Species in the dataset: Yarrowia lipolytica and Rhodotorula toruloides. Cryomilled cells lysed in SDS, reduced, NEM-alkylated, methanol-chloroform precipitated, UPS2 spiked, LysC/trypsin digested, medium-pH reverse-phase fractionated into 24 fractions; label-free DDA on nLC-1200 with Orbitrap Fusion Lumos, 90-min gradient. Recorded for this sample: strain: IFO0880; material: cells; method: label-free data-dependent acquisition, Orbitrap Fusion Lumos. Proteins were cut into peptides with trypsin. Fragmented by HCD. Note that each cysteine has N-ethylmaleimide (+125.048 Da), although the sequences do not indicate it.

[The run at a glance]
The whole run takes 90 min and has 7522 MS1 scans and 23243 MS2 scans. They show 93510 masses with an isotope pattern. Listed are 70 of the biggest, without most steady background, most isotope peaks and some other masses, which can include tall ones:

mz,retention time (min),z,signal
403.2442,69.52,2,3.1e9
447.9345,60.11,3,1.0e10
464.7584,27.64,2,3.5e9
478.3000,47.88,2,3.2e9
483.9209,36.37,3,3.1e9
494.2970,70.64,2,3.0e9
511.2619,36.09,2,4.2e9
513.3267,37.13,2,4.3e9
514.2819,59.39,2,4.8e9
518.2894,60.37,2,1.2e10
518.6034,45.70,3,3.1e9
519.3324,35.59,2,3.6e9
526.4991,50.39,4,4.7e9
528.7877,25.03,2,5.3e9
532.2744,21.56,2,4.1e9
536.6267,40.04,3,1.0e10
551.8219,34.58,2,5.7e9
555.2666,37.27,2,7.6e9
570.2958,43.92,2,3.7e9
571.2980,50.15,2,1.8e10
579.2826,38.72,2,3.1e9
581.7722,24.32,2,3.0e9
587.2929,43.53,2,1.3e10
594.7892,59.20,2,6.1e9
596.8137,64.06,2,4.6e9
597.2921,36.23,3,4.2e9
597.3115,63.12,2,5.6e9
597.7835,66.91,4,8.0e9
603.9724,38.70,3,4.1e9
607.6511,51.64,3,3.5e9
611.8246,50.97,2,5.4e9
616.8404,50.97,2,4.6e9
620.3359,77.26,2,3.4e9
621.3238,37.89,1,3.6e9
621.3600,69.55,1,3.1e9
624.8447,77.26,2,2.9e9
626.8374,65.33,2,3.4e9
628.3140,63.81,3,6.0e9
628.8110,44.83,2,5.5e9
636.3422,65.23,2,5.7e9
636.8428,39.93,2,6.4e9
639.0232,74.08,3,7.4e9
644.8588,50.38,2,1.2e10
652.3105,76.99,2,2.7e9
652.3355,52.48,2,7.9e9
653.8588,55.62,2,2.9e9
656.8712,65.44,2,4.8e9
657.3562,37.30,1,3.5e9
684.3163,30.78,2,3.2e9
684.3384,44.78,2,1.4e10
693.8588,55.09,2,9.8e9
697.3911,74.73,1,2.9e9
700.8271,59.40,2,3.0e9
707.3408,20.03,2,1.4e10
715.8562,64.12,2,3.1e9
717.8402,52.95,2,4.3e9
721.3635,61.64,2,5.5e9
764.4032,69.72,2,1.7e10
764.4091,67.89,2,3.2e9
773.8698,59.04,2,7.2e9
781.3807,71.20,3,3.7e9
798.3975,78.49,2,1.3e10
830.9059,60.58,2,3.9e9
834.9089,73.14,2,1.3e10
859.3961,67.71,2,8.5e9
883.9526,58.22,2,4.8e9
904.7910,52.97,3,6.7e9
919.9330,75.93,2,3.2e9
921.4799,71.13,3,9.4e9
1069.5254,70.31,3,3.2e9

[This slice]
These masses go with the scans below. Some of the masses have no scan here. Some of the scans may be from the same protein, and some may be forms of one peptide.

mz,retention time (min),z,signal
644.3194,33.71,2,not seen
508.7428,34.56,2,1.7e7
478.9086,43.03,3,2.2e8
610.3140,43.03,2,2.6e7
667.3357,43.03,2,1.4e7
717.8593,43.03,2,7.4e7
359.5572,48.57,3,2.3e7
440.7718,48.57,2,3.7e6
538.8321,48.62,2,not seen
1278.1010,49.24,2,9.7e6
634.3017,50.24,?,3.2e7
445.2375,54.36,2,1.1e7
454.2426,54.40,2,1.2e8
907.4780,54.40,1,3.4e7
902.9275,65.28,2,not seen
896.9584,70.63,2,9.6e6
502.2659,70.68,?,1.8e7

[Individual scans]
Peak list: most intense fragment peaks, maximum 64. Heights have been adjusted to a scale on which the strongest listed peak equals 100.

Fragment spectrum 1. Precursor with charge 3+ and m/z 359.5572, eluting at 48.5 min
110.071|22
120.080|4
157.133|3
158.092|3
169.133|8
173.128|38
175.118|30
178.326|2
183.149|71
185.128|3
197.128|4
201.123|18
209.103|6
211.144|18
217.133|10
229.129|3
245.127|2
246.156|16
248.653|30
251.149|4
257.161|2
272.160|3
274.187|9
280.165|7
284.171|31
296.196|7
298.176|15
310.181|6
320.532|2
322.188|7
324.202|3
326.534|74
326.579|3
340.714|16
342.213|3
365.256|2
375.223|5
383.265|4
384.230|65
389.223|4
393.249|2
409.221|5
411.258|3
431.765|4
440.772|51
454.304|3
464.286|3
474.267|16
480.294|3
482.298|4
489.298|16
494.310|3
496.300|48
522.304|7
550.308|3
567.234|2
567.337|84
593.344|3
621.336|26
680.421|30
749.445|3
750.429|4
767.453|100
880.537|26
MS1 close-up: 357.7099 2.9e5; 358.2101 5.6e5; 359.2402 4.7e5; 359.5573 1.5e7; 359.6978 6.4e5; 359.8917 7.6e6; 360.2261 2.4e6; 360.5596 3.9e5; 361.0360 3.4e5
Matched peaks: 175.118 (y1) | 246.156 (y2) | 496.300 (y4) | 248.653 (y4 2+) | 567.337 (y5) | 284.171 (y5 2+) | 680.421 (y6) | 340.714 (y6 2+) | 767.453 (y7) | 384.230 (y7 2+) | 880.537 (y8) | 440.772 (y8 2+) | 489.298 (y9 2+) | 326.534 (y9 3+) | 197.128 (b2) | 158.092 (y1-NH3) | 229.129 (y2-NH3) | 342.213 (y3-NH3) | 550.308 (y5-NH3) | 749.445 (y7-H2O) | 750.429 (y7-NH3) | 375.223 (y7-H2O 2+) | 431.765 (y8-H2O 2+) | 480.294 (y9-H2O 2+) | 169.133 (a2) | 157.133 (IA-CO internal) | 173.128 (LS-CO internal) | 183.149 (PL-CO internal) | 185.128 (IA internal) | 201.123 (LS internal) | 209.103 (AH internal) | 211.144 (PL internal) | 251.149 (HL internal) | 272.160 (SIA internal) | 280.165 (PLS-H2O internal) | 298.176 (PLS internal) | 322.188 (IAH internal) | 409.221 (SIAH internal) | 411.258 (PLSI internal) | 482.298 (PLSIA internal) | 110.071 (immonium H)
Top hit: VPLSIAHLAR
Est. probability: 99%

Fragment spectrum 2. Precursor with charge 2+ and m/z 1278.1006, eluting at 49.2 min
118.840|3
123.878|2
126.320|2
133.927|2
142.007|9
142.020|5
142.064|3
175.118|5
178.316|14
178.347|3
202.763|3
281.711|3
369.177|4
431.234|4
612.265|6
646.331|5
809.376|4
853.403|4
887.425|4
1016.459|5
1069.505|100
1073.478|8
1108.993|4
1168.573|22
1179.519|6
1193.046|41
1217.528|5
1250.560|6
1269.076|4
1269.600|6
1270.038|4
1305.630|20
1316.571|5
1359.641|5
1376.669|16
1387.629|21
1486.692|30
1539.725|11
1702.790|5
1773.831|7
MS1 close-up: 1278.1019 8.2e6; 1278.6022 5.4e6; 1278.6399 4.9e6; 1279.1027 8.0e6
Matched peaks: 175.118 (y1) | 431.234 (y4) | 646.331 (y6) | 809.376 (y7) | 1069.505 (y9) | 1168.573 (y10) | 1305.630 (y11) | 1376.669 (y12) | 1539.725 (y13) | 1702.790 (y14) | 1773.831 (y15) | 887.425 (y15 2+) | 1073.478 (y18 2+) | 1108.993 (y19 2+) | 1193.046 (y21 2+) | 853.403 (b9) | 1016.459 (b10) | 1179.519 (b11) | 1250.560 (b12) | 1387.629 (b13) | 1486.692 (b14) | 1359.641 (y12-NH3) | 1269.076 (parent-H2O 2+) | 1269.600 (parent-NH3 2+) | 369.177 (PAAE internal) | 612.265 (PAAEQD internal)
Top hit: VAPAAEQDAYYAHVPYYQSQGAR
Est. probability: 99%

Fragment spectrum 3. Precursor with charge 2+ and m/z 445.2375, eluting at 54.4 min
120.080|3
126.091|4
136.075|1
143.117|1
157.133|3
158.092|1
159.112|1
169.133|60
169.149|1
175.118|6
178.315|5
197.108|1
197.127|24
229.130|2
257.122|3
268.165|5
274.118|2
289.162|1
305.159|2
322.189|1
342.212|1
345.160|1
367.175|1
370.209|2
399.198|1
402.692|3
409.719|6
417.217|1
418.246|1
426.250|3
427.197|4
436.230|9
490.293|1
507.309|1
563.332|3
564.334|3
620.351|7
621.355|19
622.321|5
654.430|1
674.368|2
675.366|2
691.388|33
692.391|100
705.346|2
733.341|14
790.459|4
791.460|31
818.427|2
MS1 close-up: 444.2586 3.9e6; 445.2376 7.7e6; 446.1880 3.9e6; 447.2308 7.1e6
Matched peaks: 175.118 (y1) | 289.162 (y2) | 436.230 (y3) | 705.346 (y5) | 818.427 (y6) | 409.719 (y6 2+) | 268.165 (b3) | 158.092 (y1-NH3) | 157.133 (a2) | 120.080 (immonium F)
Top hit: AIT(-h2o)WFNR
Est. probability: 35%
Close rivals: anything else - 65%

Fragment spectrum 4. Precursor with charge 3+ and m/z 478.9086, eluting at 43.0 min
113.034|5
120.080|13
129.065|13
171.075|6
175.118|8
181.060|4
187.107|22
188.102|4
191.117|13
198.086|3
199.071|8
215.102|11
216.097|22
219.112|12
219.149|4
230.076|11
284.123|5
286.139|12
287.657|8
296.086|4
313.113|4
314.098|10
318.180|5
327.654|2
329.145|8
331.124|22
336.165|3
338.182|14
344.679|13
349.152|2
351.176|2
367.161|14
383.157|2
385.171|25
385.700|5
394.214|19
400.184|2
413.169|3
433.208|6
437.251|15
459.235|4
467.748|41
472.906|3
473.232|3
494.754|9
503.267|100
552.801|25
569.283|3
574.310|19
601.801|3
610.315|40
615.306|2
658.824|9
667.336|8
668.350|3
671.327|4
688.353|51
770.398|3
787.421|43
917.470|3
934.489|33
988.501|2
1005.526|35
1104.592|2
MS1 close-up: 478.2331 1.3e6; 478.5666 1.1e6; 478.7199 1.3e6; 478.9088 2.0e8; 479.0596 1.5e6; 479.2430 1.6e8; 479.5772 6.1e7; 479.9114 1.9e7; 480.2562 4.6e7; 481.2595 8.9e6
Matched peaks: 175.118 (y1) | 338.182 (y2) | 437.251 (y3) | 574.310 (y4) | 287.657 (y4 2+) | 688.353 (y5) | 344.679 (y5 2+) | 787.421 (y6) | 394.214 (y6 2+) | 934.489 (y7) | 467.748 (y7 2+) | 1005.526 (y8) | 503.267 (y8 2+) | 1104.592 (y9) | 552.801 (y9 2+) | 610.315 (y10 2+) | 667.336 (y11 2+) | 216.097 (b2) | 331.124 (b3) | 671.327 (y5-NH3) | 336.165 (y5-NH3 2+) | 770.398 (y6-NH3) | 385.700 (y6-NH3 2+) | 917.470 (y7-NH3) | 459.235 (y7-NH3 2+) | 988.501 (y8-NH3) | 494.754 (y8-NH3 2+) | 601.801 (y10-NH3 2+) | 658.824 (y11-NH3 2+) | 198.086 (b2-H2O) | 199.071 (b2-NH3) | 313.113 (b3-H2O) | 314.098 (b3-NH3) | 413.169 (b4-NH3) | 188.102 (a2) | 472.906 (parent-H2O 3+) | 473.232 (parent-NH3 3+) | 187.107 (DV-CO internal) | 191.117 (AF-CO internal) | 215.102 (DV internal) | 219.112 (AF internal) | 230.076 (ND internal) | 286.139 (DVA internal) | 318.180 (VAF internal) | 329.145 (NDV internal) | 351.176 (VNH internal) | 400.184 (NDVA internal) | 433.208 (DVAF internal) | 120.080 (immonium F)
Top hit: TNDVAFVNHVYR
Est. probability: 99%

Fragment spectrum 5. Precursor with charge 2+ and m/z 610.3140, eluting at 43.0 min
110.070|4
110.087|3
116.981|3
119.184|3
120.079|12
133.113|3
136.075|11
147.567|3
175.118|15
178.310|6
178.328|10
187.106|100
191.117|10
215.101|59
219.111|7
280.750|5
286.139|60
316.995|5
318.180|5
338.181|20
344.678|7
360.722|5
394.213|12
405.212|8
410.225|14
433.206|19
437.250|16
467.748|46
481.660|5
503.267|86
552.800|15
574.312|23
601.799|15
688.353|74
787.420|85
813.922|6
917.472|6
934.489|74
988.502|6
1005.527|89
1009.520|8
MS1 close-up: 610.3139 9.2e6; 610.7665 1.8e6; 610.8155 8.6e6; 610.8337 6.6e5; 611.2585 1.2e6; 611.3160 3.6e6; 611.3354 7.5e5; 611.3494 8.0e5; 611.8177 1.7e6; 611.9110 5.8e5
Relative to scan 4, the neutral mass is about 215.09 Da lighter. The two peak together, so the shorter may have broken off the longer in the ion source. Recurring here: scan 4's y5 2+, y6, y6 2+, y7, y7 2+, y8, y8 2+ and y9 2+.
Matched peaks: 175.118 (y1) | 338.181 (y2) | 437.250 (y3) | 574.312 (y4) | 688.353 (y5) | 344.678 (y5 2+) | 787.420 (y6) | 394.213 (y6 2+) | 934.489 (y7) | 467.748 (y7 2+) | 1005.527 (y8) | 503.267 (y8 2+) | 552.800 (y9 2+) | 215.101 (b2) | 286.139 (b3) | 433.206 (b4) | 917.472 (y7-NH3) | 988.502 (y8-NH3) | 187.106 (a2) | 405.212 (a4) | 601.799 (parent-NH3 2+) | 191.117 (AF-CO internal) | 219.111 (AF internal) | 318.180 (VAF internal) | 110.070 (immonium H) | 120.079 (immonium F) | 136.075 (immonium Y)
Top hit: DVAFVNHVYR
Est. probability: 99%

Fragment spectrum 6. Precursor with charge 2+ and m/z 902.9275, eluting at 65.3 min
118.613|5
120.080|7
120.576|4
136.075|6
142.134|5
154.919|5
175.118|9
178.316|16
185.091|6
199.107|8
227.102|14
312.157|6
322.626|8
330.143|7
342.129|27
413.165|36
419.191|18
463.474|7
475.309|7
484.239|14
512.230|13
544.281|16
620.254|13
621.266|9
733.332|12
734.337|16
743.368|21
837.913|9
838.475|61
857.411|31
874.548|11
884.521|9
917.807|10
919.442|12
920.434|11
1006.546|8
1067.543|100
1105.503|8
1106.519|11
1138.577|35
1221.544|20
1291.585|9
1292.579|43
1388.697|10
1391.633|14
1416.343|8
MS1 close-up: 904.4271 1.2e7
Matched peaks: 175.118 (y1) | 544.281 (y5) | 857.411 (y8) | 1067.543 (y10) | 1138.577 (y11) | 743.368 (y14 2+) | 419.191 (PSYA internal) | 120.080 (immonium F) | 136.075 (immonium Y)
Top hit: DGFPSYAPLPTDGSPQR
Est. probability: 90%

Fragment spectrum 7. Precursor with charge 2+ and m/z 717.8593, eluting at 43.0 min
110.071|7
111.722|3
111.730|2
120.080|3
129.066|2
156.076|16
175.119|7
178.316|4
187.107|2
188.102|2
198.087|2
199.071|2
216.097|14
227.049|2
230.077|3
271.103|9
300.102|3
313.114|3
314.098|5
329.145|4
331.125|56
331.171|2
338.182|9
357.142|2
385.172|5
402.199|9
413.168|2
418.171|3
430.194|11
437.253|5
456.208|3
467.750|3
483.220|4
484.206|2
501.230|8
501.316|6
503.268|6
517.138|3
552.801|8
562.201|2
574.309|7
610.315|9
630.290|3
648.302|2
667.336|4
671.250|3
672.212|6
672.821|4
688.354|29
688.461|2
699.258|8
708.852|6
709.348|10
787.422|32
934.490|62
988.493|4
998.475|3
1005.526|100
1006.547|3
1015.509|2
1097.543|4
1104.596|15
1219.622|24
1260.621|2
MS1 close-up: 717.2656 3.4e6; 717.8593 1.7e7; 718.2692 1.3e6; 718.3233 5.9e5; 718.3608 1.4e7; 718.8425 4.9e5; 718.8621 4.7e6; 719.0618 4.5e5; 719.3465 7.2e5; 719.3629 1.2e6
The same neutral mass as scan 4, at another charge and at about the same time. Recurring here: that scan's y7, y7 2+, y8, y8 2+, y9, y9 2+, y10 2+ and y11 2+.
Matched peaks: 175.119 (y1) | 338.182 (y2) | 437.253 (y3) | 574.309 (y4) | 688.354 (y5) | 787.422 (y6) | 934.490 (y7) | 467.750 (y7 2+) | 1005.526 (y8) | 503.268 (y8 2+) | 1104.596 (y9) | 552.801 (y9 2+) | 1219.622 (y10) | 610.315 (y10 2+) | 667.336 (y11 2+) | 216.097 (b2) | 331.125 (b3) | 430.194 (b4) | 501.230 (b5) | 648.302 (b6) | 998.475 (b9) | 1097.543 (b10) | 988.493 (y8-NH3) | 198.087 (b2-H2O) | 199.071 (b2-NH3) | 313.114 (b3-H2O) | 314.098 (b3-NH3) | 413.168 (b4-NH3) | 483.220 (b5-H2O) | 484.206 (b5-NH3) | 630.290 (b6-H2O) | 188.102 (a2) | 402.199 (a4) | 708.852 (parent-H2O 2+) | 709.348 (parent-NH3 2+) | 230.077 (ND internal) | 329.145 (NDV internal) | 110.071 (immonium H) | 120.080 (immonium F)
Top hit: TNDVAFVNHVYR
Est. probability: 99%

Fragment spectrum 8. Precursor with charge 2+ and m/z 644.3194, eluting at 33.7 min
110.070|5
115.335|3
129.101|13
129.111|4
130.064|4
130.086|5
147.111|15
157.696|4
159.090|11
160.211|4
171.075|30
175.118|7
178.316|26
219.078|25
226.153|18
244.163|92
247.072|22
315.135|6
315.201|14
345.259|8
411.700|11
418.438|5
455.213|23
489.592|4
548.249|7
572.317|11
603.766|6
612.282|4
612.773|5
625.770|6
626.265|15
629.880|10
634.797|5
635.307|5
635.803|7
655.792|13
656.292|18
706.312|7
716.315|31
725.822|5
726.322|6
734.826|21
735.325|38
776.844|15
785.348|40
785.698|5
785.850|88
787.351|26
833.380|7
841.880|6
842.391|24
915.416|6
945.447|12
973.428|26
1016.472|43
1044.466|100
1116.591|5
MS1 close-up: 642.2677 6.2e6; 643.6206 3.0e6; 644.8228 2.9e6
Matched peaks: 147.111 (y1) | 244.163 (y2) | 315.201 (y3) | 572.317 (y5) | 716.315 (b6) | 787.351 (b7) | 973.428 (b8) | 1044.466 (b9) | 129.101 (y1-H2O) | 130.086 (y1-NH3) | 226.153 (y2-H2O) | 129.111 (a1) | 1016.472 (a9) | 635.307 (parent-H2O 2+) | 635.803 (parent-NH3 2+) | 159.090 (immonium W)
Top hit: RDVTEDAWAPK
Est. probability: 90%

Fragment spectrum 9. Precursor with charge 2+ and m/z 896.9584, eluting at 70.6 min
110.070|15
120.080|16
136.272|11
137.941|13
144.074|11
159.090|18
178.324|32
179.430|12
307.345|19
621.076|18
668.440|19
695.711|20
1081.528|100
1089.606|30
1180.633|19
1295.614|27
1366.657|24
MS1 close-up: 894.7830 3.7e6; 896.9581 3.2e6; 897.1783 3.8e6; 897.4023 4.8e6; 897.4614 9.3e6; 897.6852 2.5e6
Matched peaks: 1081.528 (y9) | 1295.614 (y11) | 1366.657 (y12) | 120.080 (immonium F)
Top hit: LALEADVPAQYEQAFK
Est. probability: 60%
Close rivals: anything else - 40%

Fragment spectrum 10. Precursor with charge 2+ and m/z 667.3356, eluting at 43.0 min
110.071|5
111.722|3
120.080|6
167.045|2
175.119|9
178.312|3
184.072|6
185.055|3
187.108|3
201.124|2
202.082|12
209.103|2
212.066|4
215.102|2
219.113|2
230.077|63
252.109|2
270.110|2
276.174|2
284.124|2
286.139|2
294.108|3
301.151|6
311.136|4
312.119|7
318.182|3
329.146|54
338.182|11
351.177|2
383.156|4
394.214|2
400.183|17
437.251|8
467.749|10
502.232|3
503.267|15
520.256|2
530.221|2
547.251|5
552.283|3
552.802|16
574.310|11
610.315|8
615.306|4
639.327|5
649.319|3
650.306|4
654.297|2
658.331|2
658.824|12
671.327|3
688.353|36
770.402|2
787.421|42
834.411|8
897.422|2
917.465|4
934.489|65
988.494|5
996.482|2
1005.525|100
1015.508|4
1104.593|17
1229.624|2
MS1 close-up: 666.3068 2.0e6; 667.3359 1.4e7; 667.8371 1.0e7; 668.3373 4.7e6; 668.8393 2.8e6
Against scan 4, this peptide measures about 101.05 Da lighter. The two peak together, so the shorter may have broken off the longer in the ion source. Recurring here: that scan's y6 2+, y7, y7 2+, y8, y8 2+, y9, y9 2+ and y10 2+. Shifted by that mass: scan 4's b3 to 230.077 (b2 here).
Matched peaks: 175.119 (y1) | 338.182 (y2) | 437.251 (y3) | 574.310 (y4) | 688.353 (y5) | 787.421 (y6) | 394.214 (y6 2+) | 934.489 (y7) | 467.749 (y7 2+) | 1005.525 (y8) | 503.267 (y8 2+) | 1104.593 (y9) | 552.802 (y9 2+) | 610.315 (y10 2+) | 230.077 (b2) | 329.146 (b3) | 400.183 (b4) | 547.251 (b5) | 897.422 (b8) | 996.482 (b9) | 671.327 (y5-NH3) | 770.402 (y6-NH3) | 917.465 (y7-NH3) | 988.494 (y8-NH3) | 212.066 (b2-H2O) | 311.136 (b3-H2O) | 312.119 (b3-NH3) | 383.156 (b4-NH3) | 530.221 (b5-NH3) | 202.082 (a2) | 301.151 (a3) | 658.331 (parent-H2O 2+) | 658.824 (parent-NH3 2+) | 187.108 (DV-CO internal) | 215.102 (DV internal) | 219.113 (AF internal) | 252.109 (NH internal) | 286.139 (DVA internal) | 318.182 (VAF internal) | 351.177 (VNH internal) | 110.071 (immonium H) | 120.080 (immonium F)
Top hit: NDVAFVNHVYR
Est. probability: 99%

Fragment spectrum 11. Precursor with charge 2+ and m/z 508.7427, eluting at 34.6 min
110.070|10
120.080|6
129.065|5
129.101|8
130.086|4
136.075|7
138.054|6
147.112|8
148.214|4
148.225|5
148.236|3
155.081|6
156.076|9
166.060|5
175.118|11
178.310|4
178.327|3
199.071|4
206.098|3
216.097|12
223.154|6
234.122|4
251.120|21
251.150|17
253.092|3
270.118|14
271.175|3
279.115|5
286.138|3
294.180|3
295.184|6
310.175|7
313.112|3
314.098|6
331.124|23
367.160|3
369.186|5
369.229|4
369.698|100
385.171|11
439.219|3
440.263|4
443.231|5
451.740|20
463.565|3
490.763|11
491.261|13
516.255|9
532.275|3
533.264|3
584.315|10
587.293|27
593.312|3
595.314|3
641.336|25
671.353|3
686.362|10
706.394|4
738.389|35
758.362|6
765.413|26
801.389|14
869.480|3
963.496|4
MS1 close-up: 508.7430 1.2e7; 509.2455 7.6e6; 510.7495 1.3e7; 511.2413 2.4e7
Compared with scan 4, the neutral mass is about 418.23 Da lighter. The peaks in common include scan 4's b2 and b3. Shifted by that mass: scan 4's y4 to 156.076 (y1 here), y5 to 270.118 (y2 here), y6 to 369.186 (y3 here), y7 to 516.255 (y4 here), y8 to 587.293 (y5 here).
Matched peaks: 156.076 (y1) | 270.118 (y2) | 369.186 (y3) | 516.255 (y4) | 587.293 (y5) | 686.362 (y6) | 801.389 (y7) | 216.097 (b2) | 331.124 (b3) | 253.092 (y2-NH3) | 199.071 (b2-NH3) | 313.112 (b3-H2O) | 314.098 (b3-NH3) | 286.138 (DVA internal) | 110.070 (immonium H) | 120.080 (immonium F)
Top hit: TNDVAFVNH
Est. probability: 99%

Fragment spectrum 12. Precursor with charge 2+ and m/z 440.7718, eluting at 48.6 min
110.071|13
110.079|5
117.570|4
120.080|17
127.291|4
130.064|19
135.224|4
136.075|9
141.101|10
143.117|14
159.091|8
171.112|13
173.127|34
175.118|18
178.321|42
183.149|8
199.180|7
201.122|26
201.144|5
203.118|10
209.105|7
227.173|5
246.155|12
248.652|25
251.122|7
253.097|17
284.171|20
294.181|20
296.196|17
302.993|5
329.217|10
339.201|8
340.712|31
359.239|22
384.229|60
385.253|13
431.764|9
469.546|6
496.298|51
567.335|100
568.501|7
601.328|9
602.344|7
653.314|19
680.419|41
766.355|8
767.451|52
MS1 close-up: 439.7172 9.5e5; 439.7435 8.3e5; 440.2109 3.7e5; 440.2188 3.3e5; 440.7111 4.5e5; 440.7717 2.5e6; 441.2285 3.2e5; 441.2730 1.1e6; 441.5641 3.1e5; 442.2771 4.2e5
Against scan 1, this peptide measures about 196.12 Da lighter. The two peak together, so the shorter may have broken off the longer in the ion source. The peaks in common include that scan's y4, y4 2+, y5, y5 2+, y6, y6 2+, y7 and y7 2+.
Matched peaks: 175.118 (y1) | 246.155 (y2) | 359.239 (y3) | 496.298 (y4) | 248.652 (y4 2+) | 567.335 (y5) | 284.171 (y5 2+) | 680.419 (y6) | 340.712 (y6 2+) | 767.451 (y7) | 384.229 (y7 2+) | 201.122 (b2) | 296.196 (b3-H2O) | 173.127 (a2) | 431.764 (parent-H2O 2+) | 209.105 (AH internal) | 110.071 (immonium H)
Top hit: LSIAHLAR
Est. probability: 99%

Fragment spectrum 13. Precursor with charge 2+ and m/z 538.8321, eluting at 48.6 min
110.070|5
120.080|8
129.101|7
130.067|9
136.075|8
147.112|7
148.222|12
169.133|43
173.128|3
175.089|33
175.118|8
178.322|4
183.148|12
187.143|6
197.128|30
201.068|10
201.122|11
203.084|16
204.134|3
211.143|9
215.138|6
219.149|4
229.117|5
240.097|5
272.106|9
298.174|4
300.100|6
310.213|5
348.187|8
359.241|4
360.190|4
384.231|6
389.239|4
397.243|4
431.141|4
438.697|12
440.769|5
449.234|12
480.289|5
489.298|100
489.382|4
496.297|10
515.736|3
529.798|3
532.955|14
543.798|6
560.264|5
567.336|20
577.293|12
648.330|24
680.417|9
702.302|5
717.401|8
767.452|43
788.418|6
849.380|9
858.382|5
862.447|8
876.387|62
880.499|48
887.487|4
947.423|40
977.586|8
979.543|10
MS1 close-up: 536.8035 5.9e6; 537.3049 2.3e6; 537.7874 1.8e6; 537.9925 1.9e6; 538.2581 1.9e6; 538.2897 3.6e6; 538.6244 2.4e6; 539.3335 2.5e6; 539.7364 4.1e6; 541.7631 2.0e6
The same neutral mass as scan 1, at another charge and at about the same time. Shared peaks include scan 1's y1, y4, y5, y6, y7, y7 2+, y8 2+ and y9 2+.
Matched peaks: 175.118 (y1) | 359.241 (y3) | 496.297 (y4) | 567.336 (y5) | 680.417 (y6) | 767.452 (y7) | 384.231 (y7 2+) | 440.769 (y8 2+) | 977.586 (y9) | 489.298 (y9 2+) | 197.128 (b2) | 310.213 (b3) | 397.243 (b4) | 480.289 (y9-H2O 2+) | 169.133 (a2) | 298.174 (PLS internal) | 110.070 (immonium H)
Top hit: VPLSIAHLAR
Est. probability: 99%

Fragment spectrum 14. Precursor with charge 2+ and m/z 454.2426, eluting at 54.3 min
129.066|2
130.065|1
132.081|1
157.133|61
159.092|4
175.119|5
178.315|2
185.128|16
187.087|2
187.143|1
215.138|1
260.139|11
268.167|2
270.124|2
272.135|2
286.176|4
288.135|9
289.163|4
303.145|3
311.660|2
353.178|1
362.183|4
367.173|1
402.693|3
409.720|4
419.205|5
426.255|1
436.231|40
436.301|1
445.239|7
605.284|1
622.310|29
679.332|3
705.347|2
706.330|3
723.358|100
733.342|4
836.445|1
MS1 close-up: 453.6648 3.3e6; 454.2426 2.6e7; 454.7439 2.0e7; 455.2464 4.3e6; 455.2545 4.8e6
Matched peaks: 175.119 (y1) | 289.163 (y2) | 436.231 (y3) | 622.310 (y4) | 311.660 (y4 2+) | 723.358 (y5) | 362.183 (y5 2+) | 836.445 (y6) | 185.128 (b2) | 286.176 (b3) | 272.135 (y2-NH3) | 419.205 (y3-NH3) | 605.284 (y4-NH3) | 303.145 (y4-NH3 2+) | 705.347 (y5-H2O) | 706.330 (y5-NH3) | 353.178 (y5-H2O 2+) | 409.720 (y6-H2O 2+) | 268.167 (b3-H2O) | 157.133 (a2) | 445.239 (parent-H2O 2+) | 187.143 (IT-CO internal) | 215.138 (IT internal) | 260.139 (TW-CO internal) | 270.124 (TW-H2O internal) | 288.135 (TW internal) | 159.092 (immonium W)
Top hit: AITWFNR
Est. probability: 99%

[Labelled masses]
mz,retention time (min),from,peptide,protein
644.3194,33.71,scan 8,RDVTEDAWAPK,BY PROTMAP: gi|342319821|gb|EGU11767.1| Proteophosphoglycan ppg4 [Rhodotorula glutinis ATCC 204091] (A0A0K3CH38)
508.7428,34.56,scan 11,TNDVAFVNH,BY PROTMAP: gi|472582581|gb|EMS20259.1| pentatricopeptide repeat protein [Rhodosporidium toruloides NP11] (A0A0K3CIC4)
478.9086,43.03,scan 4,TNDVAFVNHVYR,BY PROTMAP: gi|472582581|gb|EMS20259.1| pentatricopeptide repeat protein [Rhodosporidium toruloides NP11] (A0A0K3CIC4)
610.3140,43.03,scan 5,DVAFVNHVYR,BY PROTMAP: gi|472582581|gb|EMS20259.1| pentatricopeptide repeat protein [Rhodosporidium toruloides NP11] (A0A0K3CIC4)
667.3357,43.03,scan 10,NDVAFVNHVYR,BY PROTMAP: gi|472582581|gb|EMS20259.1| pentatricopeptide repeat protein [Rhodosporidium toruloides NP11] (A0A0K3CIC4)
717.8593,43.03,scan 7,TNDVAFVNHVYR,BY PROTMAP: gi|472582581|gb|EMS20259.1| pentatricopeptide repeat protein [Rhodosporidium toruloides NP11] (A0A0K3CIC4)
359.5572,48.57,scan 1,VPLSIAHLAR,BY PROTMAP: gi|472582581|gb|EMS20259.1| pentatricopeptide repeat protein [Rhodosporidium toruloides NP11] (A0A0K3CIC4)
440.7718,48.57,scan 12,LSIAHLAR,BY PROTMAP: gi|472582581|gb|EMS20259.1| pentatricopeptide repeat protein [Rhodosporidium toruloides NP11] (A0A0K3CIC4)
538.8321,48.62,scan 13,VPLSIAHLAR,BY PROTMAP: gi|472582581|gb|EMS20259.1| pentatricopeptide repeat protein [Rhodosporidium toruloides NP11] (A0A0K3CIC4)
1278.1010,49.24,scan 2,VAPAAEQDAYYAHVPYYQSQGAR,Uncharacterized protein (A0A0K3CAR1)
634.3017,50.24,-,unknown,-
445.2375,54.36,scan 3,AIT(-h2o)WFNR (only a guess),"BY PROTMAP: gi|472582581|gb|EMS20259.1| pentatricopeptide repeat protein [Rhodosporidium toruloides NP11] (A0A0K3CIC4), if the peptide is right"
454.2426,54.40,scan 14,AITWFNR,BY PROTMAP: gi|472582581|gb|EMS20259.1| pentatricopeptide repeat protein [Rhodosporidium toruloides NP11] (A0A0K3CIC4)
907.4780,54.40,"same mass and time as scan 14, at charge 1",AITWFNR,BY PROTMAP: gi|472582581|gb|EMS20259.1| pentatricopeptide repeat protein [Rhodosporidium toruloides NP11] (A0A0K3CIC4)
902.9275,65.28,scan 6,DGFPSYAPLPTDGSPQR,Uncharacterized protein (A0A0K3CAR1)
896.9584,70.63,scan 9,LALEADVPAQYEQAFK (uncertain),"BY PROTMAP: gi|342319821|gb|EGU11767.1| Proteophosphoglycan ppg4 [Rhodotorula glutinis ATCC 204091] (A0A0K3CH38), if the peptide is right"
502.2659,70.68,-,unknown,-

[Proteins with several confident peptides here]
- Scans 1, 4, 5, 7, 10, 11, 12, 13 and 14: 7 peptides of BY PROTMAP: gi|472582581|gb|EMS20259.1| pentatricopeptide repeat protein [Rhodosporidium toruloides NP11] (FGENESH: predicted gene_5.372, A0A0K3CIC4). These scans cover residues 734-740, 767-778 and 787-796 of its 1658 residues. Scan 3 may belong here too.
- Scans 2 and 6: 2 peptides of Uncharacterized protein (FGENESH: predicted gene_2.660, A0A0K3CAR1). These scans cover residues 294-310 and 315-337 of its 575 residues.